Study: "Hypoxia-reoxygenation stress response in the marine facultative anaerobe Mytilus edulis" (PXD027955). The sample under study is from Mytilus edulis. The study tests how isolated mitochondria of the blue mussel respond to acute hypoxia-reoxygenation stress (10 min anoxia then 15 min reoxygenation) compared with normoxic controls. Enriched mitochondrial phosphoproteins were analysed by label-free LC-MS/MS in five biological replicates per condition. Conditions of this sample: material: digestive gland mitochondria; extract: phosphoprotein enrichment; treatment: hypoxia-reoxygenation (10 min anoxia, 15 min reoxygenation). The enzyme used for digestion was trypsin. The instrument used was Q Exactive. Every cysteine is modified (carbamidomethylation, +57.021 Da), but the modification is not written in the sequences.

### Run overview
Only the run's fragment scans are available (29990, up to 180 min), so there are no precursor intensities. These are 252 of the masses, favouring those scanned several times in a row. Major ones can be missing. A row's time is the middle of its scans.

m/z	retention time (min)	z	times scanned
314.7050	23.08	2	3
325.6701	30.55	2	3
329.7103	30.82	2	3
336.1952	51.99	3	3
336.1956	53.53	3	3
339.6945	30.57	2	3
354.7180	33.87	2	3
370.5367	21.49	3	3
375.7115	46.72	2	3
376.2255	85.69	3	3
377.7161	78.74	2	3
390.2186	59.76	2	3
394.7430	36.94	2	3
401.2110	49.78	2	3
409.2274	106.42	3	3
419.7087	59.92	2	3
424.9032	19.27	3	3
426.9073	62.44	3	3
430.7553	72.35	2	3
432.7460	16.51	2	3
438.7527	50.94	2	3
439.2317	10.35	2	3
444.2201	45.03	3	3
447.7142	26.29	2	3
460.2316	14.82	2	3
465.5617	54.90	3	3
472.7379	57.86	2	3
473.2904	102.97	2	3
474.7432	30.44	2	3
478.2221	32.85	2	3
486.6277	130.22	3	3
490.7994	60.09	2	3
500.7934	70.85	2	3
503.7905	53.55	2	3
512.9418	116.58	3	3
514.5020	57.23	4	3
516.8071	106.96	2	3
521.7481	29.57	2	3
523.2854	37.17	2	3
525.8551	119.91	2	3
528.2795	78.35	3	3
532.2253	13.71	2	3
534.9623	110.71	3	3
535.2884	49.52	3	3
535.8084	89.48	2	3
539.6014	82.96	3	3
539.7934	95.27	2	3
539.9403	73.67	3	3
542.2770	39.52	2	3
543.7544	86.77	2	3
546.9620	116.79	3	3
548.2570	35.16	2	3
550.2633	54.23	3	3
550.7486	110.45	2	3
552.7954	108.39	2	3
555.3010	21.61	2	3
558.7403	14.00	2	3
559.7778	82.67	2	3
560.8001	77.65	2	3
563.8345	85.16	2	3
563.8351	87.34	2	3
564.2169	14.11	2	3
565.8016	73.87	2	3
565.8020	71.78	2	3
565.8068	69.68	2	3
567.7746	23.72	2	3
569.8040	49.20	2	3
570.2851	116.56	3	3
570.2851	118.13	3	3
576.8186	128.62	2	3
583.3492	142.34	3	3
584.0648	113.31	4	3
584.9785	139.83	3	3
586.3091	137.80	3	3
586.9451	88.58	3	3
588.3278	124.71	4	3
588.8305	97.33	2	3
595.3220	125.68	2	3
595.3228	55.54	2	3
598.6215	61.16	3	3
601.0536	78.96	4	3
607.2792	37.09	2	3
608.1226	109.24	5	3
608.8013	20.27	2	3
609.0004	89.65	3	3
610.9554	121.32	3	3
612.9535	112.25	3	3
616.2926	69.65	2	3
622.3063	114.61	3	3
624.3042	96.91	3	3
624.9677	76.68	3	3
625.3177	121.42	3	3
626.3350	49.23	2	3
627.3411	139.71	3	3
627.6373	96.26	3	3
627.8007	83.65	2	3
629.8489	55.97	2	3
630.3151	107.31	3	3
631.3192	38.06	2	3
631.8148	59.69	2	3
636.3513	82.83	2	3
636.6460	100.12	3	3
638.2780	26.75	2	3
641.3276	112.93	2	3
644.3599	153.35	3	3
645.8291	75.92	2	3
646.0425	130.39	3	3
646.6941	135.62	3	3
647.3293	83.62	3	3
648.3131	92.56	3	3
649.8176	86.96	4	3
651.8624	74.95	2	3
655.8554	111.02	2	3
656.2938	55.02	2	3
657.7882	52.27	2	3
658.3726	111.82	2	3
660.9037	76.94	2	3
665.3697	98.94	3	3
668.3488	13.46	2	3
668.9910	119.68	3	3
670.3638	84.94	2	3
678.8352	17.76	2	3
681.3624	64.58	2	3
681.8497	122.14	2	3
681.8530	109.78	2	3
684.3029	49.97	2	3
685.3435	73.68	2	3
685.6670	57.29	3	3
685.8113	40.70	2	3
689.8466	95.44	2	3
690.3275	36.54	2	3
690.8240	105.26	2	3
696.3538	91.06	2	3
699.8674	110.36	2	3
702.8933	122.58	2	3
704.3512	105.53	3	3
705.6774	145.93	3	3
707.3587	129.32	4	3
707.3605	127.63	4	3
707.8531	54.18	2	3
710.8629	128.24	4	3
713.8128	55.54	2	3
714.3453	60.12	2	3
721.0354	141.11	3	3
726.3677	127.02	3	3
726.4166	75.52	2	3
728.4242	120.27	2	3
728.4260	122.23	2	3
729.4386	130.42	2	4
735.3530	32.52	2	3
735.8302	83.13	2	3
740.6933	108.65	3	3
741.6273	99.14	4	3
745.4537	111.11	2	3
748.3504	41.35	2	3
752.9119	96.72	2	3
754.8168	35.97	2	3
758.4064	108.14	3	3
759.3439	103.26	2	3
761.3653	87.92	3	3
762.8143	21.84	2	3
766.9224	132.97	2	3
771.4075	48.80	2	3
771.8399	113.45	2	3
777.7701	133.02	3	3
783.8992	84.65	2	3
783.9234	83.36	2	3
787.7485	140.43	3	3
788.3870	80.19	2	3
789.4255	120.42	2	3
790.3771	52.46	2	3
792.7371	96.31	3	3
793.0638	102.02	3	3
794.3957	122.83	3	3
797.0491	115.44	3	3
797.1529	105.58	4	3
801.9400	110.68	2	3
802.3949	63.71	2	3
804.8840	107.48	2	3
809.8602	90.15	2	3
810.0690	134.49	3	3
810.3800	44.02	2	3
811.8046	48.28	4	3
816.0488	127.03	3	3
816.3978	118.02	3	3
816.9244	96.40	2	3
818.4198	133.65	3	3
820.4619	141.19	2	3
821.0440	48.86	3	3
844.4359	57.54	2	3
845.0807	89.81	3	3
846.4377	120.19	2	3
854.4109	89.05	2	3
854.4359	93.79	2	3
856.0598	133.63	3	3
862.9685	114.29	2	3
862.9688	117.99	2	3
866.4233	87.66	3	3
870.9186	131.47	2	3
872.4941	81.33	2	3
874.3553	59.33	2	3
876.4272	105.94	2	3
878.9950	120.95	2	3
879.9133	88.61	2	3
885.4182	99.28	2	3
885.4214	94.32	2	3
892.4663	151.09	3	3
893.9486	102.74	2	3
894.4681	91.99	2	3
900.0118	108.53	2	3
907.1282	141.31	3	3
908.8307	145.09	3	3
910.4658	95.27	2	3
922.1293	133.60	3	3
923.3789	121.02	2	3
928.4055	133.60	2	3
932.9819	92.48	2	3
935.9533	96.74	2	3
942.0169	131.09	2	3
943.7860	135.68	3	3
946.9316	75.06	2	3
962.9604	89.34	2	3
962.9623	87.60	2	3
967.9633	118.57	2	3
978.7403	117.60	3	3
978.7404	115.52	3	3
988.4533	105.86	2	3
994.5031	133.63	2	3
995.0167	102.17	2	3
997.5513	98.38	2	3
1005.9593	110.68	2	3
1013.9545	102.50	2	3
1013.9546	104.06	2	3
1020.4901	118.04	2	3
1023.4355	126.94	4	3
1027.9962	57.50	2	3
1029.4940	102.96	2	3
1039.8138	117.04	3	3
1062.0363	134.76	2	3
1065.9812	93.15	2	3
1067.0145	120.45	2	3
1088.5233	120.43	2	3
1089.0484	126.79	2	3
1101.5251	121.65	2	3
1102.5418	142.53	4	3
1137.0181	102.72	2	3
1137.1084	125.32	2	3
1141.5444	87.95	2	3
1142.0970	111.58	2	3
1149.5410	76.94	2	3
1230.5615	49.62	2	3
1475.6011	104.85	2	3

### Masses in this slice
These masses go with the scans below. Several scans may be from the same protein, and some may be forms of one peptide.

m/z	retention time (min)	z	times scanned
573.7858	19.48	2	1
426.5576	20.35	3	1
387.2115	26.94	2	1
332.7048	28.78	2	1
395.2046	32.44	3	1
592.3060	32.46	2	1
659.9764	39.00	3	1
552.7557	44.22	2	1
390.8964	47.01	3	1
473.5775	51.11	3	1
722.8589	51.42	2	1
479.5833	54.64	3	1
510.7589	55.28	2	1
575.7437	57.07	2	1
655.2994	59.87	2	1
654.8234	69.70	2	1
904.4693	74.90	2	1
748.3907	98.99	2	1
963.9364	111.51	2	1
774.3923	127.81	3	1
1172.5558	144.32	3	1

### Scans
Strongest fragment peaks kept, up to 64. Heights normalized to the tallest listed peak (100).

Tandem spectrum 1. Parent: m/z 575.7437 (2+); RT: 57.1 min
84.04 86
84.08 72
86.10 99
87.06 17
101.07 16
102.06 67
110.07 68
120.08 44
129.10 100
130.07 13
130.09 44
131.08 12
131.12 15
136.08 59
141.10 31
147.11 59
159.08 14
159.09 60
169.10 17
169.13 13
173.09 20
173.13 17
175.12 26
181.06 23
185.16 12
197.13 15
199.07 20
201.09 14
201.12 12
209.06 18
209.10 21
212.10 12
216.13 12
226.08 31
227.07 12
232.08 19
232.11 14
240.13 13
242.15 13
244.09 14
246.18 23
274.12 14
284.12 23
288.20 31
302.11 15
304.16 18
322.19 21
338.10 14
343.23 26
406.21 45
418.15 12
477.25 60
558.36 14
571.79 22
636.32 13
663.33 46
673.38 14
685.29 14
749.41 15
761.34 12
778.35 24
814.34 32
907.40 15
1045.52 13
ID: ENEDWACVK - 99%
What each peak is:
147.11: y1
246.18: y2
406.21: y3
477.25: y4
663.33: y5
778.35: y6
907.40: y7
244.09: b2
129.10: y1-H2O
130.09: y1-NH3
226.08: b2-H2O
227.07: b2-NH3
102.06: a1
418.15: internal WAC
84.04: immonium E-H2O
84.08: immonium K-NH3
87.06: immonium N
159.09: immonium W

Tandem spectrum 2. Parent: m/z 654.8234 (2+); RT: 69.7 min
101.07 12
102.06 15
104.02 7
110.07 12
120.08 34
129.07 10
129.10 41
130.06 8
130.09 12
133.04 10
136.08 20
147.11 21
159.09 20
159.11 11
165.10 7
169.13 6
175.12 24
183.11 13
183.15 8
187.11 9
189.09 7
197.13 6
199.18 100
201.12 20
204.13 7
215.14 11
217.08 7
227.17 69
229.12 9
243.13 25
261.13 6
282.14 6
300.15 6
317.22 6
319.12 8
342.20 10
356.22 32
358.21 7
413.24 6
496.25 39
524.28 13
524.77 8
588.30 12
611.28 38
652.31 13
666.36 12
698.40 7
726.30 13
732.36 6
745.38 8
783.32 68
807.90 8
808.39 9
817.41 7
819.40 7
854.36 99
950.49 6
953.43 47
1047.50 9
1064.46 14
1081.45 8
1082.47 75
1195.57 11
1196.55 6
ID: ILEVAGDDTYGR - 99%
What each peak is:
175.12: y1
496.25: y4
611.28: y5
726.30: y6
783.32: y7
854.36: y8
953.43: y9
1082.47: y10
1195.57: y11
227.17: b2
356.22: b3
1064.46: y10-H2O
199.18: a2
101.07: internal AG-CO
129.07: internal AG
189.09: internal DT-CO
201.12: internal EV-CO
215.14: internal LE-CO
217.08: internal DT
229.12: internal EV
243.13: internal LE
282.14: internal EVA-H2O
300.15: internal EVA
342.20: internal LEV
413.24: internal LEVA
102.06: immonium E
136.08: immonium Y

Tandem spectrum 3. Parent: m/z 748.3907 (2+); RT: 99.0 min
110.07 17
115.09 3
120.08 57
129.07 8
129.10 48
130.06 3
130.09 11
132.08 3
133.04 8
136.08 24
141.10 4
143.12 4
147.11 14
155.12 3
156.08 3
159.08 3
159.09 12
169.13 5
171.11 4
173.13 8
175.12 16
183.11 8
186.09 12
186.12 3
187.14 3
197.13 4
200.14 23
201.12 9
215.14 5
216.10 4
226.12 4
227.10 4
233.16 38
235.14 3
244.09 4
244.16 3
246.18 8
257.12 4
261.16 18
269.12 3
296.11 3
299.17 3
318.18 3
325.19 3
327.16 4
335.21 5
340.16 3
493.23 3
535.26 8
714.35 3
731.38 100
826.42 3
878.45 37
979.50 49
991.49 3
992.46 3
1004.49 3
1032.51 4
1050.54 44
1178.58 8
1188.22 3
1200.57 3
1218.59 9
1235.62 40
ID: FLGQATFPVSCLR - 99%
What each peak is:
175.12: y1
535.26: y4
731.38: y6
878.45: y7
979.50: y8
1050.54: y9
1178.58: y10
1235.62: y11
261.16: b2
318.18: b3
714.35: y6-NH3
1218.59: y11-NH3
233.16: a2
143.12: internal LG-CO
169.13: internal PV-CO
171.11: internal LG
186.09: internal GQ
197.13: internal PV
257.12: internal GQA
299.17: internal LGQ
120.08: immonium F
133.04: immonium C(cam)

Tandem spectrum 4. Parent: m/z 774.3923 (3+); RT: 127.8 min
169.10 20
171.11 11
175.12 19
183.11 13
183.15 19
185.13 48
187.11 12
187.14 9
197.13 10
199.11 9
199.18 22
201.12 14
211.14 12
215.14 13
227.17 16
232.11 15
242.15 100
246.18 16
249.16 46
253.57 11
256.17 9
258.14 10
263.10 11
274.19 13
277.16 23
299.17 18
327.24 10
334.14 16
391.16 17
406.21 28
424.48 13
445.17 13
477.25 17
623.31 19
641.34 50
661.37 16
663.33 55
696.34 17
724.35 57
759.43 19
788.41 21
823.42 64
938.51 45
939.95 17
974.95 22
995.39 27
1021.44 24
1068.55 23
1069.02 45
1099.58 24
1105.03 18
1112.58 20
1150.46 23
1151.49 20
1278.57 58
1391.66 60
ID: IAGIQFDAILKENEDWACVK via the M+1 peak - 85%; else IAGIQ(deam)FDAILKENEDWACVK - 15%
What each peak is (first sequence):
246.18: y2
406.21: y3
477.25: y4
663.33: y5
1021.44: y8
1150.46: y9
1278.57: y10
1391.66: y11
696.34: y11++
788.41: y13++
1068.55: y18++
185.13: b2
242.15: b3
974.95: y16-NH3++
299.17: internal GIQ
334.14: internal FDA
391.16: internal QFD

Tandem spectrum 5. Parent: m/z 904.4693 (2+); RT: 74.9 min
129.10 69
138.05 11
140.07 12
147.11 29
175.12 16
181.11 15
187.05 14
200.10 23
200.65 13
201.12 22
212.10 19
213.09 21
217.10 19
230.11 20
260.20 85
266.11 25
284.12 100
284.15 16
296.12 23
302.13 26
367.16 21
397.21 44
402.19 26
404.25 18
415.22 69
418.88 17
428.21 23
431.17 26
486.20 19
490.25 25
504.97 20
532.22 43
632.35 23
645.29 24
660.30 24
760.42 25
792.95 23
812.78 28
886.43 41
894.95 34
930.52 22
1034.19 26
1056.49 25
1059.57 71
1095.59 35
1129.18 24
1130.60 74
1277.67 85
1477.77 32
ID: QTTAQFAEAVQEVEKK via the M+1 peak - 98%
What each peak is:
147.11: y1
404.25: y3
632.35: y5
760.42: y6
930.52: y8
1059.57: y9
1130.60: y10
1277.67: y11
230.11: b2
402.19: b4
129.10: y1-H2O
212.10: b2-H2O
213.09: b2-NH3
660.30: b6-NH3
894.95: precursor-H2O++
428.21: internal EAVQ

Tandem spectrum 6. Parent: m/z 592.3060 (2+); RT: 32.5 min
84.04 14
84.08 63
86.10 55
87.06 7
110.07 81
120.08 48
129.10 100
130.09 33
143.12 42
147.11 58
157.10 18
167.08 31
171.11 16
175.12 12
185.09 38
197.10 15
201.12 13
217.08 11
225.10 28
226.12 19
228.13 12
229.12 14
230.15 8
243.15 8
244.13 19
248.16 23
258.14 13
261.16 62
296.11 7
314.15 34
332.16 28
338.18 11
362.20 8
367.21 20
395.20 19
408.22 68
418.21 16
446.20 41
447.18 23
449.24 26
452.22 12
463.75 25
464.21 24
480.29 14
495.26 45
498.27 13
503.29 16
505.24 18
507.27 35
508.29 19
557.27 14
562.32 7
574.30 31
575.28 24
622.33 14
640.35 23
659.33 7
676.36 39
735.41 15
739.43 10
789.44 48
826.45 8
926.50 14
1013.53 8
ID: IDESVHSQLR - 99%
What each peak is:
175.12: y1
503.29: y4
640.35: y5
739.43: y6
826.45: y7
229.12: b2
622.33: y5-H2O
332.16: b6-H2O++
201.12: a2
84.04: immonium E-H2O
86.10: immonium L/I
110.07: immonium H

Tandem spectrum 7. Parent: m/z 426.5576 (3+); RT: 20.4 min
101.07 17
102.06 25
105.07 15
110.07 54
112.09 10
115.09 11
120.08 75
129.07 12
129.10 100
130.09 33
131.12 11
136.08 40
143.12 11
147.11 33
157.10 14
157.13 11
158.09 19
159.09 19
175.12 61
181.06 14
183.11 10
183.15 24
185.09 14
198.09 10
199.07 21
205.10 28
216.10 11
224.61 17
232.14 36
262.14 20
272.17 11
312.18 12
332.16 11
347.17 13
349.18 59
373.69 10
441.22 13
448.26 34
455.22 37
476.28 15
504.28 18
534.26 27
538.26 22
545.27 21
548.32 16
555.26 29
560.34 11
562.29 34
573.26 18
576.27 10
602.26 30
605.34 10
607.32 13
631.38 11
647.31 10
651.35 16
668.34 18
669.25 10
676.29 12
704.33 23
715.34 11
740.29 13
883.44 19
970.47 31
ID: LPPSSQINHER - 99%
What each peak is:
175.12: y1
441.22: y3
555.26: y4
668.34: y5
883.44: y7
970.47: y8
534.26: y9++
158.09: y1-NH3
183.15: a2
101.07: immonium Q
102.06: immonium E
110.07: immonium H
112.09: immonium R-NH3

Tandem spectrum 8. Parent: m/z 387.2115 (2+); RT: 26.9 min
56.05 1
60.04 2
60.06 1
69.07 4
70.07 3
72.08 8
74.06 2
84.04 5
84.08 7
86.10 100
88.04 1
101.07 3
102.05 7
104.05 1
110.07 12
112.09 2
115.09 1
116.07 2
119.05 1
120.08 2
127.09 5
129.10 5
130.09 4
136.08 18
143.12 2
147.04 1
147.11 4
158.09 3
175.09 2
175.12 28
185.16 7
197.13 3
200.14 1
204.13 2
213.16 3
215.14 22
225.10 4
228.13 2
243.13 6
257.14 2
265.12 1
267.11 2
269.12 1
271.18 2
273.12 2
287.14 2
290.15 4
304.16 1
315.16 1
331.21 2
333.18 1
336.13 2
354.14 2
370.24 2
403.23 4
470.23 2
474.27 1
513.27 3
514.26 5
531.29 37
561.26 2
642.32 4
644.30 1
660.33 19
ID: unidentified

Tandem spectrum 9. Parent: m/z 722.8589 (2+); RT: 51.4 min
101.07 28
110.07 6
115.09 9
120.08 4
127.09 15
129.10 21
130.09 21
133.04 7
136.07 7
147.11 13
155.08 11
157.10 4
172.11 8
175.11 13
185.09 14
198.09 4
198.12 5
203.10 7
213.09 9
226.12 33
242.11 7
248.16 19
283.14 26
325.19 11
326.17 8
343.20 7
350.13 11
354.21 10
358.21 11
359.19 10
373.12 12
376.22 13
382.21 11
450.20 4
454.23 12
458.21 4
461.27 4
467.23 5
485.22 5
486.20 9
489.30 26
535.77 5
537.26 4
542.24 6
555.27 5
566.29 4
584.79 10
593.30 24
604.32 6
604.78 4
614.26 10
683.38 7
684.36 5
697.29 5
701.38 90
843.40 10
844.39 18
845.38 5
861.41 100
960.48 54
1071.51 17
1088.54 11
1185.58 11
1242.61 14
ID: TTGPQVCPDLQTK - 99%
What each peak is:
147.11: y1
248.16: y2
376.22: y3
489.30: y4
604.32: y5
701.38: y6
861.41: y7
960.48: y8
1088.54: y9
1185.58: y10
593.30: y10++
1242.61: y11
203.10: b2
129.10: y1-H2O
130.09: y1-NH3
358.21: y3-H2O
359.19: y3-NH3
684.36: y6-NH3
843.40: y7-H2O
844.39: y7-NH3
1071.51: y9-NH3
535.77: y9-H2O++
584.79: y10-NH3++
185.09: b2-H2O
242.11: b3-H2O
467.23: b5-H2O
566.29: b6-H2O
175.11: a2
127.09: internal GP-CO
155.08: internal GP
198.12: internal PQ-CO
213.09: internal PD
226.12: internal PQ
283.14: internal GPQ
325.19: internal PQV
326.17: internal PDL
343.20: internal LQT
373.12: internal CPD
382.21: internal GPQV
454.23: internal PDLQ
486.20: internal CPDL
555.27: internal PDLQT
697.29: internal PQVCPD
101.07: immonium Q
133.04: immonium C(cam)

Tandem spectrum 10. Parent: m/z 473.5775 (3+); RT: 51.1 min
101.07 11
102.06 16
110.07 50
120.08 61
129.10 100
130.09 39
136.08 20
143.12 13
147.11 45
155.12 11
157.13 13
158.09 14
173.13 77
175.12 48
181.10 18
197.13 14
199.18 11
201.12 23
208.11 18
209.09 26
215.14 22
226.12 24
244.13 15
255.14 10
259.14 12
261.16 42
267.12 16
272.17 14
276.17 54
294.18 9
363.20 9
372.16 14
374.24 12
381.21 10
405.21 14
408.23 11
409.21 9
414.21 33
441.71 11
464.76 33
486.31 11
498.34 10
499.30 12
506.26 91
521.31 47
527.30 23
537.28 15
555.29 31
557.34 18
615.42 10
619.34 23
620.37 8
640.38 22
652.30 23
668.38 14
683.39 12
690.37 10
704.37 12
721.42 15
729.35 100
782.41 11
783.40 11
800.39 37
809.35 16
ID: REQLSDAITETR - 99%
What each peak is:
175.12: y1
276.17: y2
405.21: y3
506.26: y4
619.34: y5
690.37: y6
414.21: b3
527.30: b4
729.35: b6
800.39: b7
158.09: y1-NH3
259.14: y2-NH3
255.14: b4-H2O++
499.30: a4
101.07: immonium Q
102.06: immonium E

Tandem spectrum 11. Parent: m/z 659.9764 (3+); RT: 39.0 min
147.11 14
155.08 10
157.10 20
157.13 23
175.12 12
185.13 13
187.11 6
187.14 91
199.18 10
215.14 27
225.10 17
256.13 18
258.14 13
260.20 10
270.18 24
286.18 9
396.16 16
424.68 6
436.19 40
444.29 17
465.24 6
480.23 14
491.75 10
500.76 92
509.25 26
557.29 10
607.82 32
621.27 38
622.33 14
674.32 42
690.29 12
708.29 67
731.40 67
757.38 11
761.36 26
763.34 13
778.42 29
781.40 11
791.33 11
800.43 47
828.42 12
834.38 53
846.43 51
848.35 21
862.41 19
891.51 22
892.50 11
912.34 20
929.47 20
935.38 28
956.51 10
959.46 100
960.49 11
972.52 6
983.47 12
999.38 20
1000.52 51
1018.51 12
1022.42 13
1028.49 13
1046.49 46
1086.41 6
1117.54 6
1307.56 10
ID: GVLISHGNLSSGM(ox)SGQCEK via the M+1 peak - 99%
What each peak is:
147.11: y1
436.19: y3
621.27: y5
708.29: y6
912.34: y8
999.38: y9
1086.41: y10
157.10: b2
270.18: b3
778.42: b8
891.51: b9
258.14: y2-H2O
690.29: y6-H2O
791.33: y7-CH4SO
848.35: y8-CH4SO
935.38: y9-CH4SO
1022.42: y10-CH4SO
396.16: internal SHGN

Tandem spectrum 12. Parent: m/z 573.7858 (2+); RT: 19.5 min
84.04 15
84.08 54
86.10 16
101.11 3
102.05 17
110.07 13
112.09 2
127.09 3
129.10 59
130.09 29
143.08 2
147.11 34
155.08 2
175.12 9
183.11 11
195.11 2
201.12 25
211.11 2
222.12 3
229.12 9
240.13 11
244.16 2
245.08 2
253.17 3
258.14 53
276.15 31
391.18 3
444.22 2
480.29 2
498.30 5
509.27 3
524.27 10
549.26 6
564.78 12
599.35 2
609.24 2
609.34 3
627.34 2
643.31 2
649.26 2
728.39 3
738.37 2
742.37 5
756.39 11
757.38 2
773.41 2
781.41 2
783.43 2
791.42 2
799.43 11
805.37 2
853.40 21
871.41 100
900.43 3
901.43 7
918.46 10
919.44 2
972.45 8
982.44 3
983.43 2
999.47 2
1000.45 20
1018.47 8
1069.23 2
ID: EVLREEDEK - 99%
What each peak is:
147.11: y1
276.15: y2
391.18: y3
649.26: y5
805.37: y6
918.46: y7
509.27: y8++
229.12: b2
498.30: b4
627.34: b5
756.39: b6
871.41: b7
1000.45: b8
129.10: y1-H2O
130.09: y1-NH3
258.14: y2-H2O
900.43: y7-H2O
901.43: y7-NH3
211.11: b2-H2O
480.29: b4-H2O
609.34: b5-H2O
738.37: b6-H2O
853.40: b7-H2O
982.44: b8-H2O
983.43: b8-NH3
102.05: a1
201.12: a2
599.35: a5
728.39: a6
564.78: precursor-H2O++
245.08: internal ED
84.04: immonium E-H2O
84.08: immonium K-NH3
86.10: immonium L/I
101.11: immonium K
112.09: immonium R-NH3

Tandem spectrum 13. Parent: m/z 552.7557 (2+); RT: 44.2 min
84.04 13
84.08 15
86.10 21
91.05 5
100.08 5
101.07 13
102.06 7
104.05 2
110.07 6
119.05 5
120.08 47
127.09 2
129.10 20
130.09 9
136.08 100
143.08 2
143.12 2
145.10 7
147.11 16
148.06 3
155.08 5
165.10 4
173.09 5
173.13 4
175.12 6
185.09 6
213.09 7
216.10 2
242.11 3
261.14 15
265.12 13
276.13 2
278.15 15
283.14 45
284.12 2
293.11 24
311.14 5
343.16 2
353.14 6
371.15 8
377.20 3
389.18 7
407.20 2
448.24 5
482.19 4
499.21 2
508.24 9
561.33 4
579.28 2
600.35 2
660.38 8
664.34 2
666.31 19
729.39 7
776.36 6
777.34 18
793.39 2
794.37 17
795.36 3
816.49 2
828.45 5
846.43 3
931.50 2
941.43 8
ID: YFQSATEMK - 99%
What each peak is:
147.11: y1
278.15: y2
407.20: y3
508.24: y4
579.28: y5
666.31: y6
794.37: y7
941.43: y8
311.14: b2
129.10: y1-H2O
130.09: y1-NH3
776.36: y7-H2O
777.34: y7-NH3
283.14: a2
145.10: internal AT-CO
155.08: internal AT-H2O
173.09: internal AT
216.10: internal QS
276.13: internal FQ
84.04: immonium E-H2O
84.08: immonium K-NH3
101.07: immonium Q
102.06: immonium E
104.05: immonium M
120.08: immonium F
136.08: immonium Y

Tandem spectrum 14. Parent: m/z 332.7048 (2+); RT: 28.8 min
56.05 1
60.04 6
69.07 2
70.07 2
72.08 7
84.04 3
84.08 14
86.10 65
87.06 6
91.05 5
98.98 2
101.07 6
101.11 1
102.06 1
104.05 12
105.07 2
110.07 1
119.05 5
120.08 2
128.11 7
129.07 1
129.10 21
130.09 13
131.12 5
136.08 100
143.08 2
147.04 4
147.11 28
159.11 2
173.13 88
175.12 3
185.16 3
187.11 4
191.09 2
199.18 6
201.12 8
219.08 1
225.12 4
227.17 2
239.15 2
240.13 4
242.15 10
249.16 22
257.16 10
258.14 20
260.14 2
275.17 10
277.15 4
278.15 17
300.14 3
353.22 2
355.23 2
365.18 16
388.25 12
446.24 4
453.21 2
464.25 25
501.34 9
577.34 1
ID: not identified

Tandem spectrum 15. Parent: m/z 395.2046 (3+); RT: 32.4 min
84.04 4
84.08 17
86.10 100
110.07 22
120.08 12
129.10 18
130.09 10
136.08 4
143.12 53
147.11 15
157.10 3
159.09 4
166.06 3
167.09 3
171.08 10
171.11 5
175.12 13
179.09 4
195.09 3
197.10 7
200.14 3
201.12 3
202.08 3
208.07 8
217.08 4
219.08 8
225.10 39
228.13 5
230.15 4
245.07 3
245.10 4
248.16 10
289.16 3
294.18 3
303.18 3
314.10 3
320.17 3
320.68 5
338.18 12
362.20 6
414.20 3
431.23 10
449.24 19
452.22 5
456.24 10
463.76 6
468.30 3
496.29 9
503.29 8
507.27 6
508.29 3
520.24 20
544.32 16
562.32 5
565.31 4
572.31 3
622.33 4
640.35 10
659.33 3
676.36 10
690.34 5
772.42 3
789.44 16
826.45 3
The same neutral mass as scan 6, at another charge and at about the same time. Shared peaks include that scan's y1, y4, y5 and y7.
ID: IDESVHSQLR - 85%
What each peak is:
175.12: y1
503.29: y4
640.35: y5
320.68: y5++
826.45: y7
201.12: a2
452.22: internal VHSQ
84.04: immonium E-H2O
86.10: immonium L/I
110.07: immonium H

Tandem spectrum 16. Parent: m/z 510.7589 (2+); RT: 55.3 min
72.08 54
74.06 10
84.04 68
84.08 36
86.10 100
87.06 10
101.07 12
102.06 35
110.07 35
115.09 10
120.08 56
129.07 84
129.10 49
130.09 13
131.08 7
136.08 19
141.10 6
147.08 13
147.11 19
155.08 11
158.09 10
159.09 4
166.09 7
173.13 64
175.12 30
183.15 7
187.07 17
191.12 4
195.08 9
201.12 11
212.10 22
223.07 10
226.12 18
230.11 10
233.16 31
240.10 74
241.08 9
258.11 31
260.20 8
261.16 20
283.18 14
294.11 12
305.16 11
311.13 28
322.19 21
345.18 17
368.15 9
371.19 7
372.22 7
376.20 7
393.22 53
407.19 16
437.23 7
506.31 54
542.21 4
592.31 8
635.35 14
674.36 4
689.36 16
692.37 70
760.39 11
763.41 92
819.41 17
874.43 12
ID: EQAGEIAFR - 99%
What each peak is:
175.12: y1
322.19: y2
393.22: y3
506.31: y4
635.35: y5
692.37: y6
763.41: y7
258.11: b2
158.09: y1-NH3
305.16: y2-NH3
376.20: y3-NH3
674.36: y6-H2O
874.43: y8-NH3
437.23: y8-H2O++
240.10: b2-H2O
241.08: b2-NH3
311.13: b3-H2O
368.15: b4-H2O
102.06: a1
230.11: a2
129.07: internal AG
187.07: internal GE
371.19: internal AGEI
84.04: immonium E-H2O
86.10: immonium L/I
101.07: immonium Q
120.08: immonium F

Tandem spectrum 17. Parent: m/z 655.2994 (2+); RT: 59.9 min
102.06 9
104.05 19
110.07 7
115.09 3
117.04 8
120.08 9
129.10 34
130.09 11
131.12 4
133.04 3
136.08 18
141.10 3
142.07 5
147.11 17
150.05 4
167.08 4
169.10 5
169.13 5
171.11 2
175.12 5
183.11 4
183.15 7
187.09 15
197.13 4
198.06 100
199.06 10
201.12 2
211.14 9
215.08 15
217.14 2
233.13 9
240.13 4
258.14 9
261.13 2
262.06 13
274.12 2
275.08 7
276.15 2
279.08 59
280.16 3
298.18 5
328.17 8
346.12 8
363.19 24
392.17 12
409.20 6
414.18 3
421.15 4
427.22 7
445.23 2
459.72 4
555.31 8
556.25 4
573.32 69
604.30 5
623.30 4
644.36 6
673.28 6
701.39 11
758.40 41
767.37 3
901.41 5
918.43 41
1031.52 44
ID: MM(ox)LCGGAPLSEK - 85%; else M(ox)MLCGGAPLSEK - 15%
What each peak is (first sequence):
147.11: y1
276.15: y2
363.19: y3
573.32: y5
644.36: y6
701.39: y7
758.40: y8
918.43: y9
459.72: y9++
1031.52: y10
279.08: b2
392.17: b3
129.10: y1-H2O
130.09: y1-NH3
258.14: y2-H2O
555.31: y5-H2O
901.41: y9-NH3
215.08: b2-CH4SO
328.17: b3-CH4SO
673.28: b7-CH4SO
141.10: internal AP-CO
169.10: internal AP
183.11: internal LS-H2O
183.15: internal PL-CO
201.12: internal LS
211.14: internal PL
233.13: internal M(ox)L-CO
261.13: internal M(ox)L
274.12: internal LC
275.08: internal CGG
280.16: internal PLS-H2O
298.18: internal PLS
346.12: internal CGGA
421.15: internal M(ox)LC
427.22: internal PLSE
102.06: immonium E
104.05: immonium M
133.04: immonium C(cam)

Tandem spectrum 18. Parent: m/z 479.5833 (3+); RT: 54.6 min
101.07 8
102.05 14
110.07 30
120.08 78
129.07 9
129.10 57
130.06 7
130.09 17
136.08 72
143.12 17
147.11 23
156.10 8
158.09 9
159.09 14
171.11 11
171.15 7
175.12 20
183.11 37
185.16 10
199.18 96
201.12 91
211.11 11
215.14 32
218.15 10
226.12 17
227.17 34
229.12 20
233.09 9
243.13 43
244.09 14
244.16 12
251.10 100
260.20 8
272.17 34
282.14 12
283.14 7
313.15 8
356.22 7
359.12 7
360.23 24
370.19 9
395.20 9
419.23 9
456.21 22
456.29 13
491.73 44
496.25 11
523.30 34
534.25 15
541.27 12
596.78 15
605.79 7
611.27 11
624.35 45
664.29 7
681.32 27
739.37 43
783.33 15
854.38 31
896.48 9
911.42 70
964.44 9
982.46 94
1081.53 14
Relative to scan 2, the neutral mass is about 128.10 Da heavier. Recurring here: scan 2's b2 and b3. Shifted by that mass: that scan's y4 to 624.35 (y5 here), y5 to 739.37 (y6 here), y7 to 911.42 (y8 here), y8 to 982.46 (y9 here), y9 to 1081.53 (y10 here).
ID: ILEVAGDDTYGRK - 99%
What each peak is:
147.11: y1
360.23: y3
523.30: y4
624.35: y5
739.37: y6
370.19: y6++
911.42: y8
456.21: y8++
982.46: y9
491.73: y9++
1081.53: y10
541.27: y10++
605.79: y11++
227.17: b2
356.22: b3
129.10: y1-H2O
130.09: y1-NH3
964.44: y9-H2O
596.78: y11-H2O++
199.18: a2
101.07: internal AG-CO
129.07: internal AG
143.12: internal VA-CO
171.11: internal VA
201.12: internal EV-CO
211.11: internal EV-H2O
215.14: internal LE-CO
229.12: internal EV
243.13: internal LE
244.09: internal AGD
359.12: internal AGDD
102.05: immonium E
136.08: immonium Y

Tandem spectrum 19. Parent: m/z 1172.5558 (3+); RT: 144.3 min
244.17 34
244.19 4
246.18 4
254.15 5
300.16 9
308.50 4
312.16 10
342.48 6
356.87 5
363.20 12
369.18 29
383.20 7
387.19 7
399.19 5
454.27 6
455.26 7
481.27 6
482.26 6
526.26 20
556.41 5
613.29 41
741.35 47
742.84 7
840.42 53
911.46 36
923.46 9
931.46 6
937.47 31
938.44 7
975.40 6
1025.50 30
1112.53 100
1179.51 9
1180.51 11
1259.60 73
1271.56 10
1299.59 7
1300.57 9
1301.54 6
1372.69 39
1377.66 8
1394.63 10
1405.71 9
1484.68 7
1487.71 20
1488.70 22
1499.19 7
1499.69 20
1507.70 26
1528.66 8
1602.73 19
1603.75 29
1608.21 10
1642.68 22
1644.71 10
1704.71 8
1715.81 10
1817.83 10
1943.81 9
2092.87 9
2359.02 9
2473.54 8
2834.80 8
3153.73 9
ID: AVESLGGLSTQLHECDTLDDLFSNAVQSYSTR via the M+2 peak - 95%
What each peak is:
363.20: y3
526.26: y4
613.29: y5
741.35: y6
840.42: y7
911.46: y8
1025.50: y9
1112.53: y10
1259.60: y11
1372.69: y12
1487.71: y13
1602.73: y14
1715.81: y15
1179.51: y20++
1507.70: y27++
300.16: b3
387.19: b4
1499.19: y27-NH3++
369.18: b4-H2O
482.26: b5-H2O
1405.71: b14-NH3
1499.69: y27-NH3++ M+1
1603.75: y14 M+1

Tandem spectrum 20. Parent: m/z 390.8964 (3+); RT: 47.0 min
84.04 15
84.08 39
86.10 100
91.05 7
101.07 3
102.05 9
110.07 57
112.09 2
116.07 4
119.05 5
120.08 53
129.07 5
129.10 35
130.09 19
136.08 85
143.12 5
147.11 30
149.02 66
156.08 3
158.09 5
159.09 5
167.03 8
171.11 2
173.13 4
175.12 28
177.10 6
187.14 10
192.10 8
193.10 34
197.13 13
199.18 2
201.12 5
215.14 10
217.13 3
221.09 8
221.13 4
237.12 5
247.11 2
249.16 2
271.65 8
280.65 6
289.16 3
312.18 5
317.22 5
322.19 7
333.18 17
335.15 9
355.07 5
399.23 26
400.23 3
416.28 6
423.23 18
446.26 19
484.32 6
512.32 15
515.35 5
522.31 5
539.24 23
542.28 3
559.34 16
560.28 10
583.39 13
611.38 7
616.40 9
ID: RLEIVHTFR - 99%
What each peak is:
175.12: y1
322.19: y2
423.23: y3
280.65: y4++
399.23: b3
512.32: b4
611.38: b5
158.09: y1-NH3
542.28: y4-H2O
271.65: y4-H2O++
484.32: a4
583.39: a5
84.04: immonium E-H2O
86.10: immonium L/I
102.05: immonium E
110.07: immonium H
112.09: immonium R-NH3
120.08: immonium F

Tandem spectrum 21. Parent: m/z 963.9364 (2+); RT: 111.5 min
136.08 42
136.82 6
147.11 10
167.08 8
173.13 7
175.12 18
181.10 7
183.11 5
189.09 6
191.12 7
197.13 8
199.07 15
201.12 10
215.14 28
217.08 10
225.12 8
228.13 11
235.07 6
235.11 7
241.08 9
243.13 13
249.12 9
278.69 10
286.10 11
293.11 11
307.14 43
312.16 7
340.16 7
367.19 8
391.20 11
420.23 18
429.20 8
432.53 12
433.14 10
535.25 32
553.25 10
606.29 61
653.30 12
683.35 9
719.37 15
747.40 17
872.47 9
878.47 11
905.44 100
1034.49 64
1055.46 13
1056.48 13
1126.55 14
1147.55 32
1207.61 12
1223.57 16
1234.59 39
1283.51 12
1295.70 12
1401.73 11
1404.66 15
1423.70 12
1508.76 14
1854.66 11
ID: ELSESM(ox)SLEGEIADLCK - 99%
What each peak is:
147.11: y1
307.14: y2
420.23: y3
535.25: y4
606.29: y5
719.37: y6
905.44: y8
1034.49: y9
1147.55: y10
1234.59: y11
243.13: b2
1404.66: y13-CH4SO
225.12: b2-H2O
312.16: b3-H2O
215.14: a2
173.13: internal LS-CO
183.11: internal LS-H2O
189.09: internal SE-CO
199.07: internal SE-H2O
201.12: internal LS
217.08: internal SE
235.07: internal SM(ox)

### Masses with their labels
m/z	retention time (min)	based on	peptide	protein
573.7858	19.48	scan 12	EVLREEDEK	long-chain-fatty-acid--CoA ligase (A0A8S3Q9C2)
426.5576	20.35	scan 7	LPPSSQINHER	Uncharacterized protein (A0A8S3PY65)
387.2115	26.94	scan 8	unassigned	-
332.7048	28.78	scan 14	unassigned	-
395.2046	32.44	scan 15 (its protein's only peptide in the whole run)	IDESVHSQLR	Eukaryotic translation initiation factor 3 subunit L (A0A8S3UQE8) (rests on one peptide)
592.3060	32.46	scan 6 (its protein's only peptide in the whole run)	IDESVHSQLR	Eukaryotic translation initiation factor 3 subunit L (A0A8S3UQE8) (rests on one peptide)
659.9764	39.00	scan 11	GVLISHGNLSSGM(ox)SGQCEK via the M+1 peak	long-chain-fatty-acid--CoA ligase (A0A8S3Q9C2)
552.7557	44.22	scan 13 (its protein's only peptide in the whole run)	YFQSATEMK	Testis-expressed protein 2 (A0A8S3S7M4) (rests on one peptide)
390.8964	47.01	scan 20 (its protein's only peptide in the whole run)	RLEIVHTFR	EFR3 (A0A8S3TF11) (rests on one peptide)
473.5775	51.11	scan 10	REQLSDAITETR	CHCHD3 (A0A8S3UF83)
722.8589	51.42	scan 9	TTGPQVCPDLQTK	CHCHD3 (A0A8S3UF83)
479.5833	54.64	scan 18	ILEVAGDDTYGRK	Uncharacterized protein (A0A8S3PY65)
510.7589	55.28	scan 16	EQAGEIAFR	Uncharacterized protein (A0A8S3PY65)
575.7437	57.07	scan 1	ENEDWACVK	Uncharacterized protein (A0A8S3RTR0)
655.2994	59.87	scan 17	MM(ox)LCGGAPLSEK (site uncertain)	long-chain-fatty-acid--CoA ligase (A0A8S3Q9C2)
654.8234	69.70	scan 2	ILEVAGDDTYGR	Uncharacterized protein (A0A8S3PY65)
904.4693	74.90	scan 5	QTTAQFAEAVQEVEKK via the M+1 peak	CHCHD3 (A0A8S3UF83)
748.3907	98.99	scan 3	FLGQATFPVSCLR	Phosphoinositide phospholipase C (A0A8S3UCE1)
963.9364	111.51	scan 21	ELSESM(ox)SLEGEIADLCK	long-chain-fatty-acid--CoA ligase (A0A8S3Q9C2)
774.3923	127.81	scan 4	IAGIQFDAILKENEDWACVK via the M+1 peak	Uncharacterized protein (A0A8S3RTR0)
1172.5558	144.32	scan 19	AVESLGGLSTQLHECDTLDDLFSNAVQSYSTR via the M+2 peak	long-chain-fatty-acid--CoA ligase (A0A8S3Q9C2)

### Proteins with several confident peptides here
- Scans 1 and 4: 2 peptides of Uncharacterized protein (MEDL_22469, A0A8S3RTR0). These scans cover residues 106-125 of its 408 residues.
- Scans 2, 7, 16 and 18: 4 peptides of Uncharacterized protein (MEDL_4383, A0A8S3PY65). These scans cover residues 80-88, 128-140 and 149-159 of its 162 residues.
- Scans 5, 9 and 10: 3 peptides of CHCHD3 (MEDL_54323, A0A8S3UF83). These scans cover residues 49-60, 94-109 and 113-125 of its 163 residues.
- Scans 11, 12, 17, 19 and 21: 5 peptides of long-chain-fatty-acid--CoA ligase (MEDL_7214, A0A8S3Q9C2). These scans cover residues 58-89, 96-104, 284-302, 435-446 and 621-637 of its 706 residues.